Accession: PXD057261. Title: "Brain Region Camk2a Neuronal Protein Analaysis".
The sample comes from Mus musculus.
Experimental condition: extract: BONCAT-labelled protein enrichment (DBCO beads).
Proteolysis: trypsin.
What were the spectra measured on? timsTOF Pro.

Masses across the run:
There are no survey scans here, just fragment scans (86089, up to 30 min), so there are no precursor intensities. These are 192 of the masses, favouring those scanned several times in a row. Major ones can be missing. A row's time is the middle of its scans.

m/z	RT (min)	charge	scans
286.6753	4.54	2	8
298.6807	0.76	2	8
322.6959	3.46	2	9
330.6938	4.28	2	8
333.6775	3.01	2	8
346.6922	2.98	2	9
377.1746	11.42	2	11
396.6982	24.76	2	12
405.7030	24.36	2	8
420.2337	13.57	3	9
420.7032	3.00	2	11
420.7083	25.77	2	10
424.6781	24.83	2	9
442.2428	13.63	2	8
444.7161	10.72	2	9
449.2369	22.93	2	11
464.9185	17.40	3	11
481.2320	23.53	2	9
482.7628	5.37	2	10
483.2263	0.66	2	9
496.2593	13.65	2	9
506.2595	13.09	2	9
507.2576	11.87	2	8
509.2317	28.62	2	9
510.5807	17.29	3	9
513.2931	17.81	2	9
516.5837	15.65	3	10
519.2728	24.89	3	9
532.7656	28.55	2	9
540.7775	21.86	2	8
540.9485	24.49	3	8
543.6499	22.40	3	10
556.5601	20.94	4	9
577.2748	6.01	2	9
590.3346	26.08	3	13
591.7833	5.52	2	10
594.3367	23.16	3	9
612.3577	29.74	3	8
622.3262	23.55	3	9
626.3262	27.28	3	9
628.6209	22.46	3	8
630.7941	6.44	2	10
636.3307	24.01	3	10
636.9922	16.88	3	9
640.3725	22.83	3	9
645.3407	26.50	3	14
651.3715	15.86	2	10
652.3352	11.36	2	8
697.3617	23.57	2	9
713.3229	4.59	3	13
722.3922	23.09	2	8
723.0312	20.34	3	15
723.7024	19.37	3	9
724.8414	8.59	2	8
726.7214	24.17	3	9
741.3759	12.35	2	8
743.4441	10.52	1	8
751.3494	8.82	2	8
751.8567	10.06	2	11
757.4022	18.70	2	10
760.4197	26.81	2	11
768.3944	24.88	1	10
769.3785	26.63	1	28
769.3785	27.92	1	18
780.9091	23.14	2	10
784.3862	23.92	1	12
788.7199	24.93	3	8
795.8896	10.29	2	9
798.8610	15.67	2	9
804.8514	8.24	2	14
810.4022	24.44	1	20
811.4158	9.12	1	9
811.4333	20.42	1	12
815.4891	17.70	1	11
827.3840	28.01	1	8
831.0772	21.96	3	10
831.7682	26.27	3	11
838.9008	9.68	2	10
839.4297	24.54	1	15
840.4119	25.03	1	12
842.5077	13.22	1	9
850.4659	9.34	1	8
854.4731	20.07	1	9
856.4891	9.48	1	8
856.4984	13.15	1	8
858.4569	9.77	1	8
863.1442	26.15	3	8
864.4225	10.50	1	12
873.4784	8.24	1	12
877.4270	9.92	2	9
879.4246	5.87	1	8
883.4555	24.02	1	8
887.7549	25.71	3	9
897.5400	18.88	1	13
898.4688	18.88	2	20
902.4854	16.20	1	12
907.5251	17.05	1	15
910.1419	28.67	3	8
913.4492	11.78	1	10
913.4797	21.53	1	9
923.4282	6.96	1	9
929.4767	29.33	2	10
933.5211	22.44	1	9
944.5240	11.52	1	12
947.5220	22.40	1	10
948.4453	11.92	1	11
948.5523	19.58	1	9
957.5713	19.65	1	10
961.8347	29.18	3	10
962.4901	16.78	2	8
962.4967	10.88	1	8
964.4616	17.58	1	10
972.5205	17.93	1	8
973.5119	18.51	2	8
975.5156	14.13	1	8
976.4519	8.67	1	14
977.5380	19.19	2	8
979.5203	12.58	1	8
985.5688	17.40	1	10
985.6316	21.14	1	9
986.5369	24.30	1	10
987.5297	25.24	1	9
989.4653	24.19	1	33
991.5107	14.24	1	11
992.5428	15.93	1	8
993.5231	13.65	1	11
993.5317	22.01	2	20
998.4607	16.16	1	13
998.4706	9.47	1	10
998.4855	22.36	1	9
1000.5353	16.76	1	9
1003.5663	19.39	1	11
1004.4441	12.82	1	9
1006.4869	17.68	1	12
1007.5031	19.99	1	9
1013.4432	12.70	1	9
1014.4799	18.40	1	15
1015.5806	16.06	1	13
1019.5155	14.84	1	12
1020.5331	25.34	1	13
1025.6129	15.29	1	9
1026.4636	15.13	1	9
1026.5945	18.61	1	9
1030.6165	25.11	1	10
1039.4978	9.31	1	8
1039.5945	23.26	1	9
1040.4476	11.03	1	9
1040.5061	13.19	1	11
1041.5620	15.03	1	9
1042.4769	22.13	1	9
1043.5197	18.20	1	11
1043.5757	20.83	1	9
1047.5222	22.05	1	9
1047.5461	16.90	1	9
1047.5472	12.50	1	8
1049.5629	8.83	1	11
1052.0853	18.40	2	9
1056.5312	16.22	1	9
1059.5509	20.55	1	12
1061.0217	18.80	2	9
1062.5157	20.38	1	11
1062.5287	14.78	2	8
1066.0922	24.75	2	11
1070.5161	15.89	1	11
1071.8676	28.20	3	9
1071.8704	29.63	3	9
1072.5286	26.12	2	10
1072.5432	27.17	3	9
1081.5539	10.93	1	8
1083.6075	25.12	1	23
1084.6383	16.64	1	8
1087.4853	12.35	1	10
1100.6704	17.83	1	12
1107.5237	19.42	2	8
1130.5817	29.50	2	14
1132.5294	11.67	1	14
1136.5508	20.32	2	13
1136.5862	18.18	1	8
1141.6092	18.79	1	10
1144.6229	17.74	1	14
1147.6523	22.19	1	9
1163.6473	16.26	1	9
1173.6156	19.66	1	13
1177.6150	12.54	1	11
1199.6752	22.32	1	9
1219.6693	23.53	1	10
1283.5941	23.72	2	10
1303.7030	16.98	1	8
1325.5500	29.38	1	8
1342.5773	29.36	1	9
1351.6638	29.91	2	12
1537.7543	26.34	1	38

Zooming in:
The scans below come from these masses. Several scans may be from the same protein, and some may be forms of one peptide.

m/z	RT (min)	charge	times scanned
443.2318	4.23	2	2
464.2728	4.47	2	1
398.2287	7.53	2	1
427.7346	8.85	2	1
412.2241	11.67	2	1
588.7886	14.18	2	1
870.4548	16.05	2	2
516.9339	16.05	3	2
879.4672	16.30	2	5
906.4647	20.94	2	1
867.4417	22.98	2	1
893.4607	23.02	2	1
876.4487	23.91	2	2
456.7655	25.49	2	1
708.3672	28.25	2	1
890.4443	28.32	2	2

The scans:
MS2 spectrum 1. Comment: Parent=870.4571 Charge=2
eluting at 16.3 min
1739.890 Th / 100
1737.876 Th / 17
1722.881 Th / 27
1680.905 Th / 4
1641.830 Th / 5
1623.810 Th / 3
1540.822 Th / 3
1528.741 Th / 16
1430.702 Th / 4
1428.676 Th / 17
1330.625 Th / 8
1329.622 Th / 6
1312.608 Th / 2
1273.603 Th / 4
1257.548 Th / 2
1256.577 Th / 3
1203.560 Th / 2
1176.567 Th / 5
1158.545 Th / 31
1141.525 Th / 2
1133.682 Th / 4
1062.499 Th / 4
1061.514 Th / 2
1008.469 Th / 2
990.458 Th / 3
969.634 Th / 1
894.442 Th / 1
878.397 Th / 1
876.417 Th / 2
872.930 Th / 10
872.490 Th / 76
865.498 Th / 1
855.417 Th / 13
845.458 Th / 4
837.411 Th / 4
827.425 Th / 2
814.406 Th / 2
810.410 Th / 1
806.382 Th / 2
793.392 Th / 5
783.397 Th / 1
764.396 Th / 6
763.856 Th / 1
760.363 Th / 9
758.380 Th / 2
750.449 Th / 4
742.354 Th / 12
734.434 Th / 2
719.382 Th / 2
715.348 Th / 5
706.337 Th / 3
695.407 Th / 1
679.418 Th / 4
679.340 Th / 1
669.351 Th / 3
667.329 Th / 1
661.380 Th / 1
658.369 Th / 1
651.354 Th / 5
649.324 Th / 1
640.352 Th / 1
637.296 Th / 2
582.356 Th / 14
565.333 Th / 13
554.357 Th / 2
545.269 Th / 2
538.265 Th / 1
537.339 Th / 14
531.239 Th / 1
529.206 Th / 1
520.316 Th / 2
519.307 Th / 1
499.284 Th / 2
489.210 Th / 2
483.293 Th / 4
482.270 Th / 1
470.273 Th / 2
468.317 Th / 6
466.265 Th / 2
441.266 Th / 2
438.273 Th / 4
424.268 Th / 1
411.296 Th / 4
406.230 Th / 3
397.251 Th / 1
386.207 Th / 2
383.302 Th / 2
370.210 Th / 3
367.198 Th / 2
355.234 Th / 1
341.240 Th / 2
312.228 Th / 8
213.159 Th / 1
Possible sequences:
1. VIVVGNPANT(-h2o)NC(cam)LTASK, 85%
Marked peaks: 213.159 (b2), 312.228 (b3), 370.210 (VVGN internal), 383.302 (a4), 406.230 (y4), 411.296 (b4), 468.317 (b5), 489.210 (NC(cam)LT internal), 519.307 (y5), 565.333 (b6-NH3), 582.356 (b6), 679.340 (y6), 679.418 (b7), 706.337 (y14-NH3^2), 750.449 (b8), 764.396 (y15^2), 793.392 (y7), 876.417 (y8), 990.458 (y9), 1061.514 (y10), 1141.525 (y11-NH3), 1158.545 (y11), 1312.608 (y13-NH3), 1329.622 (y13), 1330.625 (y13 isotope), 1428.676 (y14), 1623.810 (y16-NH3)

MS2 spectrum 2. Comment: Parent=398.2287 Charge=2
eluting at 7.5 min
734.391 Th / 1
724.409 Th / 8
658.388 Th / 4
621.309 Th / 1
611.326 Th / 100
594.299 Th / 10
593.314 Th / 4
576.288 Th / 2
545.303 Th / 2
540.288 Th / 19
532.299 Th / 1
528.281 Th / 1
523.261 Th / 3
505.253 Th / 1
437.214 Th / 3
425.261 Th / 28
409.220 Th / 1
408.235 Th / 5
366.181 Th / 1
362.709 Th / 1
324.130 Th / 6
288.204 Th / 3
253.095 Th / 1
Possible sequences:
1. AIADHIR, 99%
Marked peaks: 253.095 (DH internal), 288.204 (y2), 324.130 (ADH internal), 362.709 (y6^2), 408.235 (y3-NH3), 425.261 (y3), 437.214 (IADH internal), 523.261 (y4-NH3), 540.288 (y4), 593.314 (y5-H2O), 594.299 (y5-NH3), 611.326 (y5), 724.409 (y6)

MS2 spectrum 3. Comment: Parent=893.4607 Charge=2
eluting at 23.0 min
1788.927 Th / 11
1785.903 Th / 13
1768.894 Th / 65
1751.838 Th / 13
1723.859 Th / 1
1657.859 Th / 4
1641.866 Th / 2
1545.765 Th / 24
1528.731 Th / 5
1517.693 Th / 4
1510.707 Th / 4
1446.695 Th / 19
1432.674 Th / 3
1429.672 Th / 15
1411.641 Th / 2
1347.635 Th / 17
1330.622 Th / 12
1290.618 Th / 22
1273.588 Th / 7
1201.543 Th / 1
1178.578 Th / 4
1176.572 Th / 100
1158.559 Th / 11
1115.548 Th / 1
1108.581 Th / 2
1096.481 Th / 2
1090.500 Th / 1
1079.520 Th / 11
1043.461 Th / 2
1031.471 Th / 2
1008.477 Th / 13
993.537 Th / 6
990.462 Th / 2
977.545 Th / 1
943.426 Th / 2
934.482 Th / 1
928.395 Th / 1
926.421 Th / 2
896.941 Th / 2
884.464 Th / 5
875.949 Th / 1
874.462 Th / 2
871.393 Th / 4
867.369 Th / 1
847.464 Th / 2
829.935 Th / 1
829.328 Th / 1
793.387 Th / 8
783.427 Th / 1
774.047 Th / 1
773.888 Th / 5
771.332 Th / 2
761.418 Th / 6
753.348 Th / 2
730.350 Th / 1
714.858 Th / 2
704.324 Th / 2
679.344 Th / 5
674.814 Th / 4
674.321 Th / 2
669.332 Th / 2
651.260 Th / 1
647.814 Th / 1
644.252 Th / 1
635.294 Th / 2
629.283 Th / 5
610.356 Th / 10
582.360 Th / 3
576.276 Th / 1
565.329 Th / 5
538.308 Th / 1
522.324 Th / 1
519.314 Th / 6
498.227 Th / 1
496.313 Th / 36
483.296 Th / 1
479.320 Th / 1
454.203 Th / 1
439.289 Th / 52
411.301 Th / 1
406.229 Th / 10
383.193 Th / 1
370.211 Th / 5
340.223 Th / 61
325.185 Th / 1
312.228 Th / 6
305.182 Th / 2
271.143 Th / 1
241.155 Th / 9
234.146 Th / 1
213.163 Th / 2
Against scan 1, this peptide measures about 46.01 Da heavier. The peaks in common include that scan's y4, y5, y6 and y7.
Possible sequences:
1. (fo)-VIVVGNPANTNC(cam)LTASK, 90%
Marked peaks: 213.163 (a2), 234.146 (y2), 241.155 (b2), 305.182 (y3), 312.228 (a3), 340.223 (b3), 370.211 (VVGN internal), 406.229 (y4), 439.289 (b4), 496.313 (b5), 498.227 (PANTN internal), 519.314 (y5), 582.360 (a6), 610.356 (b6), 674.321 (y13^2), 679.344 (y6), 761.418 (b8-NH3), 793.387 (y7), 829.935 (y16^2), 884.464 (prec-H2O^2), 990.462 (y9-H2O), 993.537 (b10), 1008.477 (y9), 1079.520 (y10), 1158.559 (y11-H2O), 1176.572 (y11), 1273.588 (y12-NH3), 1290.618 (y12), 1347.635 (y13), 1429.672 (y14-NH3), 1446.695 (y14), 1528.731 (y15-NH3), 1545.765 (y15)

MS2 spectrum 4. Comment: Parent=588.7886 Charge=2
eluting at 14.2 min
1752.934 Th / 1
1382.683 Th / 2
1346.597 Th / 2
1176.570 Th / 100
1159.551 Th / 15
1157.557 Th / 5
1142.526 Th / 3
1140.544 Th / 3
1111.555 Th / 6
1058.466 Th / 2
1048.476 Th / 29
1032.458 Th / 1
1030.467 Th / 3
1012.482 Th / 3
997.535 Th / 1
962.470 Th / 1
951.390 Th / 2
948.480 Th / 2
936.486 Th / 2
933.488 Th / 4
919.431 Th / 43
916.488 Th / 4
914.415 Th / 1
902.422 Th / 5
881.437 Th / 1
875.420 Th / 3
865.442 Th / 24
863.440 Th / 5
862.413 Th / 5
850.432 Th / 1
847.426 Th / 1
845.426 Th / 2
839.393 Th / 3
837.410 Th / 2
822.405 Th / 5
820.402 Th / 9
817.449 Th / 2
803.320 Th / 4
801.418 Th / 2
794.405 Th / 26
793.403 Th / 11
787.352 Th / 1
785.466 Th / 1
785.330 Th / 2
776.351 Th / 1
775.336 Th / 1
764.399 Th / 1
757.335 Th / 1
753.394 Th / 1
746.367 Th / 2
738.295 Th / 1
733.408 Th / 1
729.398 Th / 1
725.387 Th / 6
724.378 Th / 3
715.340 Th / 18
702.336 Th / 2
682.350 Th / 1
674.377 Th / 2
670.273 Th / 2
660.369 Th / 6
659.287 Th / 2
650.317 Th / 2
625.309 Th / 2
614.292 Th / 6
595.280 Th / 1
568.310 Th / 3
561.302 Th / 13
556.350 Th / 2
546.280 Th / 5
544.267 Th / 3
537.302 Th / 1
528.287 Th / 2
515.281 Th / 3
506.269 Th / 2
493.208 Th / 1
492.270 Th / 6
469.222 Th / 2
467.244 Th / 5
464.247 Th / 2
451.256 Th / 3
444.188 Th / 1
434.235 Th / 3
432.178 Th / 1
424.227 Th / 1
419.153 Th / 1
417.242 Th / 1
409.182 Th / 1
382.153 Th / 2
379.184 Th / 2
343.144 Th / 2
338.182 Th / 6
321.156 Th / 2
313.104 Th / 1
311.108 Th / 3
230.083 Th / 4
Possible sequences:
1. KEGFTFEYR, 99%
Marked peaks: 321.156 (y2-NH3), 338.182 (y2), 614.292 (y4), 715.340 (y5), 839.393 (b7), 862.413 (y6), 919.431 (y7), 1030.467 (y8-H2O), 1048.476 (y8), 1176.570 (prec)

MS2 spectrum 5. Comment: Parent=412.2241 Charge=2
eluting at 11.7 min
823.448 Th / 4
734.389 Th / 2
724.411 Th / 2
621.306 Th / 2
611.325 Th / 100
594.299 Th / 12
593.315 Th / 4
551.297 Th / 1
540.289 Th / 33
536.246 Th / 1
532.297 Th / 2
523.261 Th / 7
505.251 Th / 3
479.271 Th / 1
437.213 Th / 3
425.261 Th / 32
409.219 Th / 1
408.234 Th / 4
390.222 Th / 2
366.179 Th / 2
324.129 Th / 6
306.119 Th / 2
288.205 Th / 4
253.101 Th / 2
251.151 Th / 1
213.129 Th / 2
Relative to scan 2, this peptide measures about 27.99 Da heavier. Recurring here: that scan's y2, y3, y4, y5 and y6.
Possible sequences:
1. (fo)-AIADHIR, 85%
Marked peaks: 251.151 (HI internal), 288.205 (y2), 324.129 (ADH internal), 366.179 (DHI internal), 408.234 (y3-NH3), 425.261 (y3), 437.213 (IADH internal), 523.261 (y4-NH3), 536.246 (b5), 540.289 (y4), 593.315 (y5-H2O), 594.299 (y5-NH3), 611.325 (y5), 724.411 (y6)

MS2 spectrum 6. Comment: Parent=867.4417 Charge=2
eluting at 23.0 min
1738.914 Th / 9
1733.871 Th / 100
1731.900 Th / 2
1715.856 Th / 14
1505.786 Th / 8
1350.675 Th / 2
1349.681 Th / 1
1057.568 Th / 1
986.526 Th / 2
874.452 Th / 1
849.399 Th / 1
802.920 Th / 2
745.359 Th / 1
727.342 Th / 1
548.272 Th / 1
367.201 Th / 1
Possible sequences:
1. EVGVYEALKD(-h2o)DSWLK, 15%
2. EVGVYEALKDD(-h2o)SWLK, 15%
3. EVGVYEALKDDS(-h2o)WLK, 10%
Marked peaks (best match): 367.201 (b4-H2O), 548.272 (b5), 727.342 (y6-H2O), 745.359 (y6), 802.920 (y14^2), 986.526 (y8), 1057.568 (y9), 1349.681 (y11), 1350.675 (y11 isotope), 1505.786 (y13), 1733.871 (prec)

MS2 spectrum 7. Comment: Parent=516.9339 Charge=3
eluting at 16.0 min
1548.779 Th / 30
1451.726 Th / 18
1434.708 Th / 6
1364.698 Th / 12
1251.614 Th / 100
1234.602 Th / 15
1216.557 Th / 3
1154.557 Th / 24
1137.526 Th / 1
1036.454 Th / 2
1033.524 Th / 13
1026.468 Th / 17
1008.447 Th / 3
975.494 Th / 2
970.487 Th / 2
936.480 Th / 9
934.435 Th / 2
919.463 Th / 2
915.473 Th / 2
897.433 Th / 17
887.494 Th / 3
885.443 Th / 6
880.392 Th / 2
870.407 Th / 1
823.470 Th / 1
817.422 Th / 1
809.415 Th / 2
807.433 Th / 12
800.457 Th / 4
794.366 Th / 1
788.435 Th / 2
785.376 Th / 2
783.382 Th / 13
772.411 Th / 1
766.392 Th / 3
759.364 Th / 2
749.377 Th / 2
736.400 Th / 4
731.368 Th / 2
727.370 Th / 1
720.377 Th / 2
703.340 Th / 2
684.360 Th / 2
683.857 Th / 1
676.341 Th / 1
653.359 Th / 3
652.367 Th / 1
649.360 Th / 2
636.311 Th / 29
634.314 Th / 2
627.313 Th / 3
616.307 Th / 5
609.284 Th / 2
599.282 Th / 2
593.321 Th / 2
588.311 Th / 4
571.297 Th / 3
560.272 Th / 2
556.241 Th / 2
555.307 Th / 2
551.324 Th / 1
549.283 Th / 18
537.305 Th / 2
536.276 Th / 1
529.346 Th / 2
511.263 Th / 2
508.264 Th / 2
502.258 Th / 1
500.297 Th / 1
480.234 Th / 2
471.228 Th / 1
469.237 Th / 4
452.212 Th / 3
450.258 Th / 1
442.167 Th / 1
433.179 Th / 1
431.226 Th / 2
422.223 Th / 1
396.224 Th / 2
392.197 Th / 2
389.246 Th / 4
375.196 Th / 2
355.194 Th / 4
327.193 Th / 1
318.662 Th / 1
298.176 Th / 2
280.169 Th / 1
Possible sequences:
1. PSIPKENFSC(cam)LTR, 99%
Marked peaks: 280.169 (b3-H2O), 298.176 (b3), 318.662 (y5^2), 375.196 (b7-NH3^2), 389.246 (y3), 392.197 (y6^2), 469.237 (PKEN internal), 511.263 (prec-NH3^3), 549.283 (y4), 616.307 (PKENF internal), 636.311 (y5), 652.367 (b6), 703.340 (PKENFS internal), 749.377 (b7-NH3), 783.382 (y6), 880.392 (y7-NH3), 897.433 (y7), 1008.447 (y8-H2O), 1026.468 (y8), 1137.526 (y9-NH3), 1154.557 (y9), 1234.602 (y10-NH3), 1251.614 (y10), 1364.698 (y11), 1434.708 (y12-NH3), 1451.726 (y12), 1548.779 (prec)

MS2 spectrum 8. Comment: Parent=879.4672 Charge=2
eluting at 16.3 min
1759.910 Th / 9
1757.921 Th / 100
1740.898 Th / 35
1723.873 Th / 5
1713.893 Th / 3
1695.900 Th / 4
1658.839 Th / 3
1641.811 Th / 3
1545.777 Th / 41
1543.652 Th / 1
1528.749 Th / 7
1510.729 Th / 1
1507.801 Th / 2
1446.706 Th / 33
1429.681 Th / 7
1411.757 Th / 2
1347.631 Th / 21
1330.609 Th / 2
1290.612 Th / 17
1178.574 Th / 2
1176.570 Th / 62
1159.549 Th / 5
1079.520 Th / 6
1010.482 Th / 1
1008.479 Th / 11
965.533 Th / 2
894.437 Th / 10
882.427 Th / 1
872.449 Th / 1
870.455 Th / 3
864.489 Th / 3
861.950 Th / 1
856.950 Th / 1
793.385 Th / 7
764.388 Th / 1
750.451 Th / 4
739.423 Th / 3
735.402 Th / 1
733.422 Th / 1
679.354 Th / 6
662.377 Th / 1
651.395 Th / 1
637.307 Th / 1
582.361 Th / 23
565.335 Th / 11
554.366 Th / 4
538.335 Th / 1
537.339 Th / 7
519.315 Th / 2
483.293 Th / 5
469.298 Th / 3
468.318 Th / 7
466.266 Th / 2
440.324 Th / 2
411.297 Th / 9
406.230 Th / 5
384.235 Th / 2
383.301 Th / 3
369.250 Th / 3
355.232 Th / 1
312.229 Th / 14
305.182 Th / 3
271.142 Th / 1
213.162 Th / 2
Compared with scan 1, the neutral mass is about 18.02 Da heavier. Shared peaks include scan 1's b3, b4, b5, b6, b8, y4, y5 and y7. Shifted by that mass: scan 1's y8 to 894.437, y9 to 1008.479, y10 to 1079.520, y11 to 1176.570, y13 to 1347.631.
Possible sequences:
1. VIVVGNPANTNC(cam)LTASK, 99%
Marked peaks: 213.162 (b2), 271.142 (VGN internal), 305.182 (y3), 312.229 (b3), 369.250 (IVVG internal), 383.301 (a4), 406.230 (y4), 411.297 (b4), 440.324 (a5), 468.318 (b5), 519.315 (y5), 554.366 (a6), 565.335 (b6-NH3), 582.361 (b6), 733.422 (b8-NH3), 750.451 (b8), 764.388 (y15-H2O^2), 793.385 (y7), 864.489 (b9), 870.455 (prec-H2O^2), 894.437 (y8), 965.533 (b10), 1008.479 (y9), 1079.520 (y10), 1159.549 (y11-NH3), 1176.570 (y11), 1290.612 (y12), 1330.609 (y13-NH3), 1347.631 (y13), 1429.681 (y14-NH3), 1446.706 (y14), 1528.749 (y15-NH3), 1545.777 (y15), 1658.839 (y16), 1757.921 (prec)

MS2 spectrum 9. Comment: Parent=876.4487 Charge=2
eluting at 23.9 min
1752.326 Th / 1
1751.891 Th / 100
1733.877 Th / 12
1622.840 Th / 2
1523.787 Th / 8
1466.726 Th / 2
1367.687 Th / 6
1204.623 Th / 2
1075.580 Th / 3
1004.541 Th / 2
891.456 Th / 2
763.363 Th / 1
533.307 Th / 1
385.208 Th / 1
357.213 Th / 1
Possible sequences:
1. EVGVYEALKDDSWLK, 99%
Marked peaks: 357.213 (a4), 385.208 (b4), 533.307 (y4), 763.363 (y6), 891.456 (y7), 1004.541 (y8), 1075.580 (y9), 1204.623 (y10), 1367.687 (y11), 1523.787 (y13), 1622.840 (y14), 1751.891 (prec)

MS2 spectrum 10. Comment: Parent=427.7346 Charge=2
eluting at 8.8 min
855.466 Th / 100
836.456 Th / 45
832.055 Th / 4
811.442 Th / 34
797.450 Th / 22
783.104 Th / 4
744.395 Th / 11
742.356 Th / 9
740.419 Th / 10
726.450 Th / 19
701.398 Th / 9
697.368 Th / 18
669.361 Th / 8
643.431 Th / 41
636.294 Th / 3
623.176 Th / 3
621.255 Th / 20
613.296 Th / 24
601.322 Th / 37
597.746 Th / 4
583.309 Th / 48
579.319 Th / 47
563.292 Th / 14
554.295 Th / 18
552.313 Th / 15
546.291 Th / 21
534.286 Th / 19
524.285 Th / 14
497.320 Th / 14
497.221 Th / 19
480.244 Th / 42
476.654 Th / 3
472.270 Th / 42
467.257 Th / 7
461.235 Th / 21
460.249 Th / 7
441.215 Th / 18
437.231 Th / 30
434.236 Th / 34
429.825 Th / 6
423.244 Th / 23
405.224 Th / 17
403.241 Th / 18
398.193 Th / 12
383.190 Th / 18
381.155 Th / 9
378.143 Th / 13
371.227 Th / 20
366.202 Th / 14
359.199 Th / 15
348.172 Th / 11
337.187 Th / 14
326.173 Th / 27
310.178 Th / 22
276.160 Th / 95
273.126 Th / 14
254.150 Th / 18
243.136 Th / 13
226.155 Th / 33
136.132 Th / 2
Possible sequences:
1. GT(-h2o)LEPVEK, 85%
Marked peaks: 226.155 (a3), 254.150 (b3), 276.160 (y2), 326.173 (T(-h2o)LE internal), 383.190 (b4), 472.270 (y4), 480.244 (b5), 579.319 (b6), 583.309 (y5-H2O), 601.322 (y5), 697.368 (y6-NH3), 797.450 (y7)

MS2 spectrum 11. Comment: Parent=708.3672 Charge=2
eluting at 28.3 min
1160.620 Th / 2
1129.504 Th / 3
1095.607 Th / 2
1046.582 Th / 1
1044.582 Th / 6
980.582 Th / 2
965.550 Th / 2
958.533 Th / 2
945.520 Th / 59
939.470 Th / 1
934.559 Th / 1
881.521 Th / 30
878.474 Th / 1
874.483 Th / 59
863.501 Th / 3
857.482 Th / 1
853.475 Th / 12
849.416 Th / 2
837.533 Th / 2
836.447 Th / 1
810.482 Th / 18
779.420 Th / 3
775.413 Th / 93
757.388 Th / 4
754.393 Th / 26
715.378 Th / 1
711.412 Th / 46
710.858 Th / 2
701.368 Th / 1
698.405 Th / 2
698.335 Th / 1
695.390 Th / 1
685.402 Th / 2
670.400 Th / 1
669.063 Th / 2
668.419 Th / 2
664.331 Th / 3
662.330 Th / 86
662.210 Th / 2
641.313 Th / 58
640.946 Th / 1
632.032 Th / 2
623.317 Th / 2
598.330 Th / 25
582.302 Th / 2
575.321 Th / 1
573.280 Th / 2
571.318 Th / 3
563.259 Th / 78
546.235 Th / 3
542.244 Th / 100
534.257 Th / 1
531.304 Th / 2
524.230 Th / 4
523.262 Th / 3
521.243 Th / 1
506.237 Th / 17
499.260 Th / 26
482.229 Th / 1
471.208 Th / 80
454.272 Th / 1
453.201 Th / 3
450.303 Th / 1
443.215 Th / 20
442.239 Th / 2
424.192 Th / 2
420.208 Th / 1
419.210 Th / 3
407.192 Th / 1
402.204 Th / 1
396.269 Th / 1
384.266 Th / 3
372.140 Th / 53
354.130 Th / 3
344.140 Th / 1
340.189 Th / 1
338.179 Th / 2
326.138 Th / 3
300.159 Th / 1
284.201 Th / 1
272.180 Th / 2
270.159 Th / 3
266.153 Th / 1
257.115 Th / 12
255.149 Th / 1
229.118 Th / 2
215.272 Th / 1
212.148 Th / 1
Possible sequences:
1. (fo)-DLDVAVLVGSM(ox)PR, 80%
Marked peaks: 229.118 (a2), 255.149 (y2-NH3), 257.115 (b2), 344.140 (a3), 354.130 (b3-H2O), 372.140 (b3), 419.210 (y3), 442.239 (y4-CH4SO), 443.215 (a4), 453.201 (b4-H2O), 471.208 (b4), 499.260 (y5-CH4SO), 506.237 (y4), 524.230 (b5-H2O), 542.244 (b5), 546.235 (y5-NH3), 563.259 (y5), 598.330 (y6-CH4SO), 641.313 (b6), 662.330 (y6), 711.412 (y7-CH4SO), 754.393 (b7), 775.413 (y7), 810.482 (y8-CH4SO), 853.475 (b8), 874.483 (y8), 881.521 (y9-CH4SO), 945.520 (y9), 980.582 (y10-CH4SO), 1044.582 (y10)

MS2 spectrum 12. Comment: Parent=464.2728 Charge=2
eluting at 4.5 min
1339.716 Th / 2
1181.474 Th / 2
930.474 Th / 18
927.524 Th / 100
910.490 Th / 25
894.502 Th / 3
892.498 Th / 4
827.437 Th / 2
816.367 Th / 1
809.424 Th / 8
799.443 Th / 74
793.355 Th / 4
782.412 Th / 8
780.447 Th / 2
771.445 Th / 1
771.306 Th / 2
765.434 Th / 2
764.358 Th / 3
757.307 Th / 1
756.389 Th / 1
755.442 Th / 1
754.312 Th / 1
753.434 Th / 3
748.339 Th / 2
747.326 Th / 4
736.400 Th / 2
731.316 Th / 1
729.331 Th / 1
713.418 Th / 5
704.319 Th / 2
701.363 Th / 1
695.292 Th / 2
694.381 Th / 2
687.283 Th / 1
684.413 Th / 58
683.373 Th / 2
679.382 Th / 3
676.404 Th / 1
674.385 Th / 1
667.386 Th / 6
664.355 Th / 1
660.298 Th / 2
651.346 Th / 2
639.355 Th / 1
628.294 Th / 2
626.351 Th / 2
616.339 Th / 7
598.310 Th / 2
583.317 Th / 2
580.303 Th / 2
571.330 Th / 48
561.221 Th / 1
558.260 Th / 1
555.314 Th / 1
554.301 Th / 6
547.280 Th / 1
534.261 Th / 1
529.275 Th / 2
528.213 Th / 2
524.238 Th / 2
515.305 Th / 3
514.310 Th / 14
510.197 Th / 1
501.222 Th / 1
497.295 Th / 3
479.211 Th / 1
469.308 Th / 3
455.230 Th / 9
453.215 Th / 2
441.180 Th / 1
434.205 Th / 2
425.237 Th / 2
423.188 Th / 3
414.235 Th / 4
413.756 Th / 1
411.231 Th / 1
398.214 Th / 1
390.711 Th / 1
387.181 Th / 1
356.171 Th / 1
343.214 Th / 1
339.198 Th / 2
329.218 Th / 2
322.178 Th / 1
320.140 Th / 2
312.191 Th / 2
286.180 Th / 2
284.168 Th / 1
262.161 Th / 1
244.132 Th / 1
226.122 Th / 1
Possible sequences:
1. KDIGPNKR, 99%
Marked peaks: 226.122 (b2-H2O), 244.132 (b2), 329.218 (a3), 339.198 (b3-H2O), 414.235 (b4), 514.310 (y4), 554.301 (y5-NH3), 571.330 (y5), 667.386 (y6-NH3), 684.413 (y6), 736.400 (b7-NH3), 753.434 (b7), 782.412 (y7-NH3), 799.443 (y7)

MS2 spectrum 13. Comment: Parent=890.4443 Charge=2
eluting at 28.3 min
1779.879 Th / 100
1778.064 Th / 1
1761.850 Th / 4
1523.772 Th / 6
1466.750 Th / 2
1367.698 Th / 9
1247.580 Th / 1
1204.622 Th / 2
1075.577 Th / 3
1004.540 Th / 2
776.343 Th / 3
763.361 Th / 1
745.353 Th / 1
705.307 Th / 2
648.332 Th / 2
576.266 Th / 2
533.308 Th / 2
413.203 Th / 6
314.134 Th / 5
Relative to scan 9, this peptide measures about 27.99 Da heavier. The peaks in common include scan 9's y4, y6, y8, y9, y10 and y13. Moved by the same mass: that scan's b4 to 413.203.
Possible sequences:
1. (fo)-EVGVYEALKDDSWLK, 90%
Marked peaks: 314.134 (b3), 413.203 (b4), 533.308 (y4), 576.266 (b5), 648.332 (y5), 705.307 (b6), 745.353 (y6-H2O), 763.361 (y6), 776.343 (b7), 1004.540 (y8), 1075.577 (y9), 1204.622 (y10), 1247.580 (b11), 1466.750 (y12), 1523.772 (y13), 1779.879 (prec)

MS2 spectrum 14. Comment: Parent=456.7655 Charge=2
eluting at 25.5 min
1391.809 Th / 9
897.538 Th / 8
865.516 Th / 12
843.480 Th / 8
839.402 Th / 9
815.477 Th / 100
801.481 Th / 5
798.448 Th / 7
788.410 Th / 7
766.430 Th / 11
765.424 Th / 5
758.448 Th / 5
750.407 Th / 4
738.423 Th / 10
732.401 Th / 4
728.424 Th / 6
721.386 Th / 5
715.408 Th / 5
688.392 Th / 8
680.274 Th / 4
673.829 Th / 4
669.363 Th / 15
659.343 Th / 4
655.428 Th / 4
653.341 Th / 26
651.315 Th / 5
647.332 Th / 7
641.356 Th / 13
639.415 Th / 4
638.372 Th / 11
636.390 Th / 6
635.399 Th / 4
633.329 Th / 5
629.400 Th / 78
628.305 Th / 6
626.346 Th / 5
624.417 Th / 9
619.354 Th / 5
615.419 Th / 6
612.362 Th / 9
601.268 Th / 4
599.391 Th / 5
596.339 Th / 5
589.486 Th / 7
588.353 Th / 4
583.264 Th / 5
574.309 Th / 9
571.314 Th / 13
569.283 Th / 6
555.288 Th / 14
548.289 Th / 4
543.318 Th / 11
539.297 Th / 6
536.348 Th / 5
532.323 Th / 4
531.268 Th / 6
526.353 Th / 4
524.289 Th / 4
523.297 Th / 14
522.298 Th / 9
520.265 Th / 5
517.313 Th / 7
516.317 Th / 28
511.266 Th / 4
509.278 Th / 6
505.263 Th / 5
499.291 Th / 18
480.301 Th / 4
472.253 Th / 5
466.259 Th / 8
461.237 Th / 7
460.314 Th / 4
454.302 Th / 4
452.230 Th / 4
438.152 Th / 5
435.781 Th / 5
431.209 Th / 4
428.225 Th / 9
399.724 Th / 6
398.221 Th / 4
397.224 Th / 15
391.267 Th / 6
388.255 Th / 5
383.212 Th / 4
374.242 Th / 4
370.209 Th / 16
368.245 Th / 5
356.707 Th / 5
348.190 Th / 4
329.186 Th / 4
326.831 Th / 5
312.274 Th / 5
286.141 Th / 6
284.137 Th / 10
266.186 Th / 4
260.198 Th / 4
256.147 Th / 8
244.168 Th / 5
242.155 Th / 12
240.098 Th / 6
Possible sequences:
1. PWIQQLK, 99%
Marked peaks: 256.147 (a2), 260.198 (y2), 284.137 (b2), 370.209 (IQQ internal), 388.255 (y3), 397.224 (b3), 399.724 (y6-NH3^2), 499.291 (y4-NH3), 516.317 (y4), 612.362 (y5-NH3), 629.400 (y5), 653.341 (b5), 766.430 (b6), 798.448 (y6-NH3), 815.477 (y6)

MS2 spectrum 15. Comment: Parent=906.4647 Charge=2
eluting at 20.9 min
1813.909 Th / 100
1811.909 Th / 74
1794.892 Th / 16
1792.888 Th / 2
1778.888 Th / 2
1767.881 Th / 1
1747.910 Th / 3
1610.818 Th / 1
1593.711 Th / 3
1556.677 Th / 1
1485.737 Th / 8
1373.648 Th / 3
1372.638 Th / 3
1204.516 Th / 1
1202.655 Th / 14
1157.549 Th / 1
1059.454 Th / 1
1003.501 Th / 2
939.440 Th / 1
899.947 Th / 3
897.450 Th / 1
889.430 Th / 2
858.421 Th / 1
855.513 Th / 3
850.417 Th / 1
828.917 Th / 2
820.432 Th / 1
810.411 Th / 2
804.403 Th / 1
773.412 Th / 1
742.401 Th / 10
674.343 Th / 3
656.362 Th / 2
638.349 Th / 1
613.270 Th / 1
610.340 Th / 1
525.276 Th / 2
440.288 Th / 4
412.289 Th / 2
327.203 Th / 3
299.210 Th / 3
Possible sequences:
1. GVVAIRDGAYSLFDNSK, 90%
Marked peaks: 299.210 (a4), 327.203 (b4), 440.288 (b5), 1202.655 (b12), 1485.737 (y13)

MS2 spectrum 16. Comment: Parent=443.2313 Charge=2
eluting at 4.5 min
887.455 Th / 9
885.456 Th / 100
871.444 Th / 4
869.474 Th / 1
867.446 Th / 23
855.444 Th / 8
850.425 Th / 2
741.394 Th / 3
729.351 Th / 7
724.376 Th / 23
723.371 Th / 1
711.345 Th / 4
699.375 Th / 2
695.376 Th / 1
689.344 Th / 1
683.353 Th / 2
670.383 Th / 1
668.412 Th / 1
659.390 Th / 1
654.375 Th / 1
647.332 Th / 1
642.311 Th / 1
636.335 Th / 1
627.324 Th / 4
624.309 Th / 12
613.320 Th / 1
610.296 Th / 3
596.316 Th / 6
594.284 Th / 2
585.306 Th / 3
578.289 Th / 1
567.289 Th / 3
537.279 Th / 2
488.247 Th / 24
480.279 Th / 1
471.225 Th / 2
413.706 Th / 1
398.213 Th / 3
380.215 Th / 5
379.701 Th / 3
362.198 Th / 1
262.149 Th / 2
Possible sequences:
1. GSPRPESR, 95%
Marked peaks: 262.149 (y2), 362.198 (y6-H2O^2), 398.213 (b4), 471.225 (y4-NH3), 488.247 (y4), 567.289 (PRPES internal), 596.316 (a6), 624.309 (b6), 627.324 (y5-NH3), 711.345 (b7), 724.376 (y6-NH3), 741.394 (y6), 885.456 (prec)

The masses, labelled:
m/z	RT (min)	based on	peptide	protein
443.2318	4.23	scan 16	GSPRPESR	Tmem245
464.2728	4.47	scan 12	KDIGPNKR	Hspa2
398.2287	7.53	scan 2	AIADHIR	Mdh1
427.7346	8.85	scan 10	GT(-h2o)LEPVEK	Hspa2 (or a close relative)
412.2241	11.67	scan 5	(fo)-AIADHIR	Mdh1
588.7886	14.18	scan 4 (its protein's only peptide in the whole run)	KEGFTFEYR	Cnot3 (rests on one peptide)
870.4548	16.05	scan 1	VIVVGNPANT(-h2o)NC(cam)LTASK	Mdh1
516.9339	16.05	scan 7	PSIPKENFSC(cam)LTR	Mdh1
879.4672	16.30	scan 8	VIVVGNPANTNC(cam)LTASK	Mdh1
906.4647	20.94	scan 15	GVVAIRDGAYSLFDNSK	Med14
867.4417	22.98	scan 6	EVGVYEALKD(-h2o)DSWLK (only a guess)	Mdh1, if the peptide is right
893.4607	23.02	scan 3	(fo)-VIVVGNPANTNC(cam)LTASK	Mdh1
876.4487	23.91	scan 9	EVGVYEALKDDSWLK	Mdh1
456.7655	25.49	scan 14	PWIQQLK	Med14
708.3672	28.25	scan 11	(fo)-DLDVAVLVGSM(ox)PR (uncertain)	Mdh1, if the peptide is right
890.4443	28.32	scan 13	(fo)-EVGVYEALKDDSWLK	Mdh1

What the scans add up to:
- Scans 1, 2, 3, 5, 7, 8, 9 and 13: 4 peptides of Malate dehydrogenase, cytoplasmic (Mdh1, P14152). These scans cover residues 126-142, 145-157, 206-220 and 249-255 of its 334 residues. Scans 6 and 11 may belong here too.
- Scans 10 and 12: 2 peptides of Heat shock-related 70 kDa protein 2 (Hspa2, P17156). These scans cover residues 254-261 and 315-322 of its 633 residues. 1 of the peptides could also come from a close relative.
- Scans 14 and 15: 2 peptides of Mediator of RNA polymerase II transcription subunit 14 (Med14, A2ABV5). These scans cover residues 497-503 and 938-954 of its 1459 residues.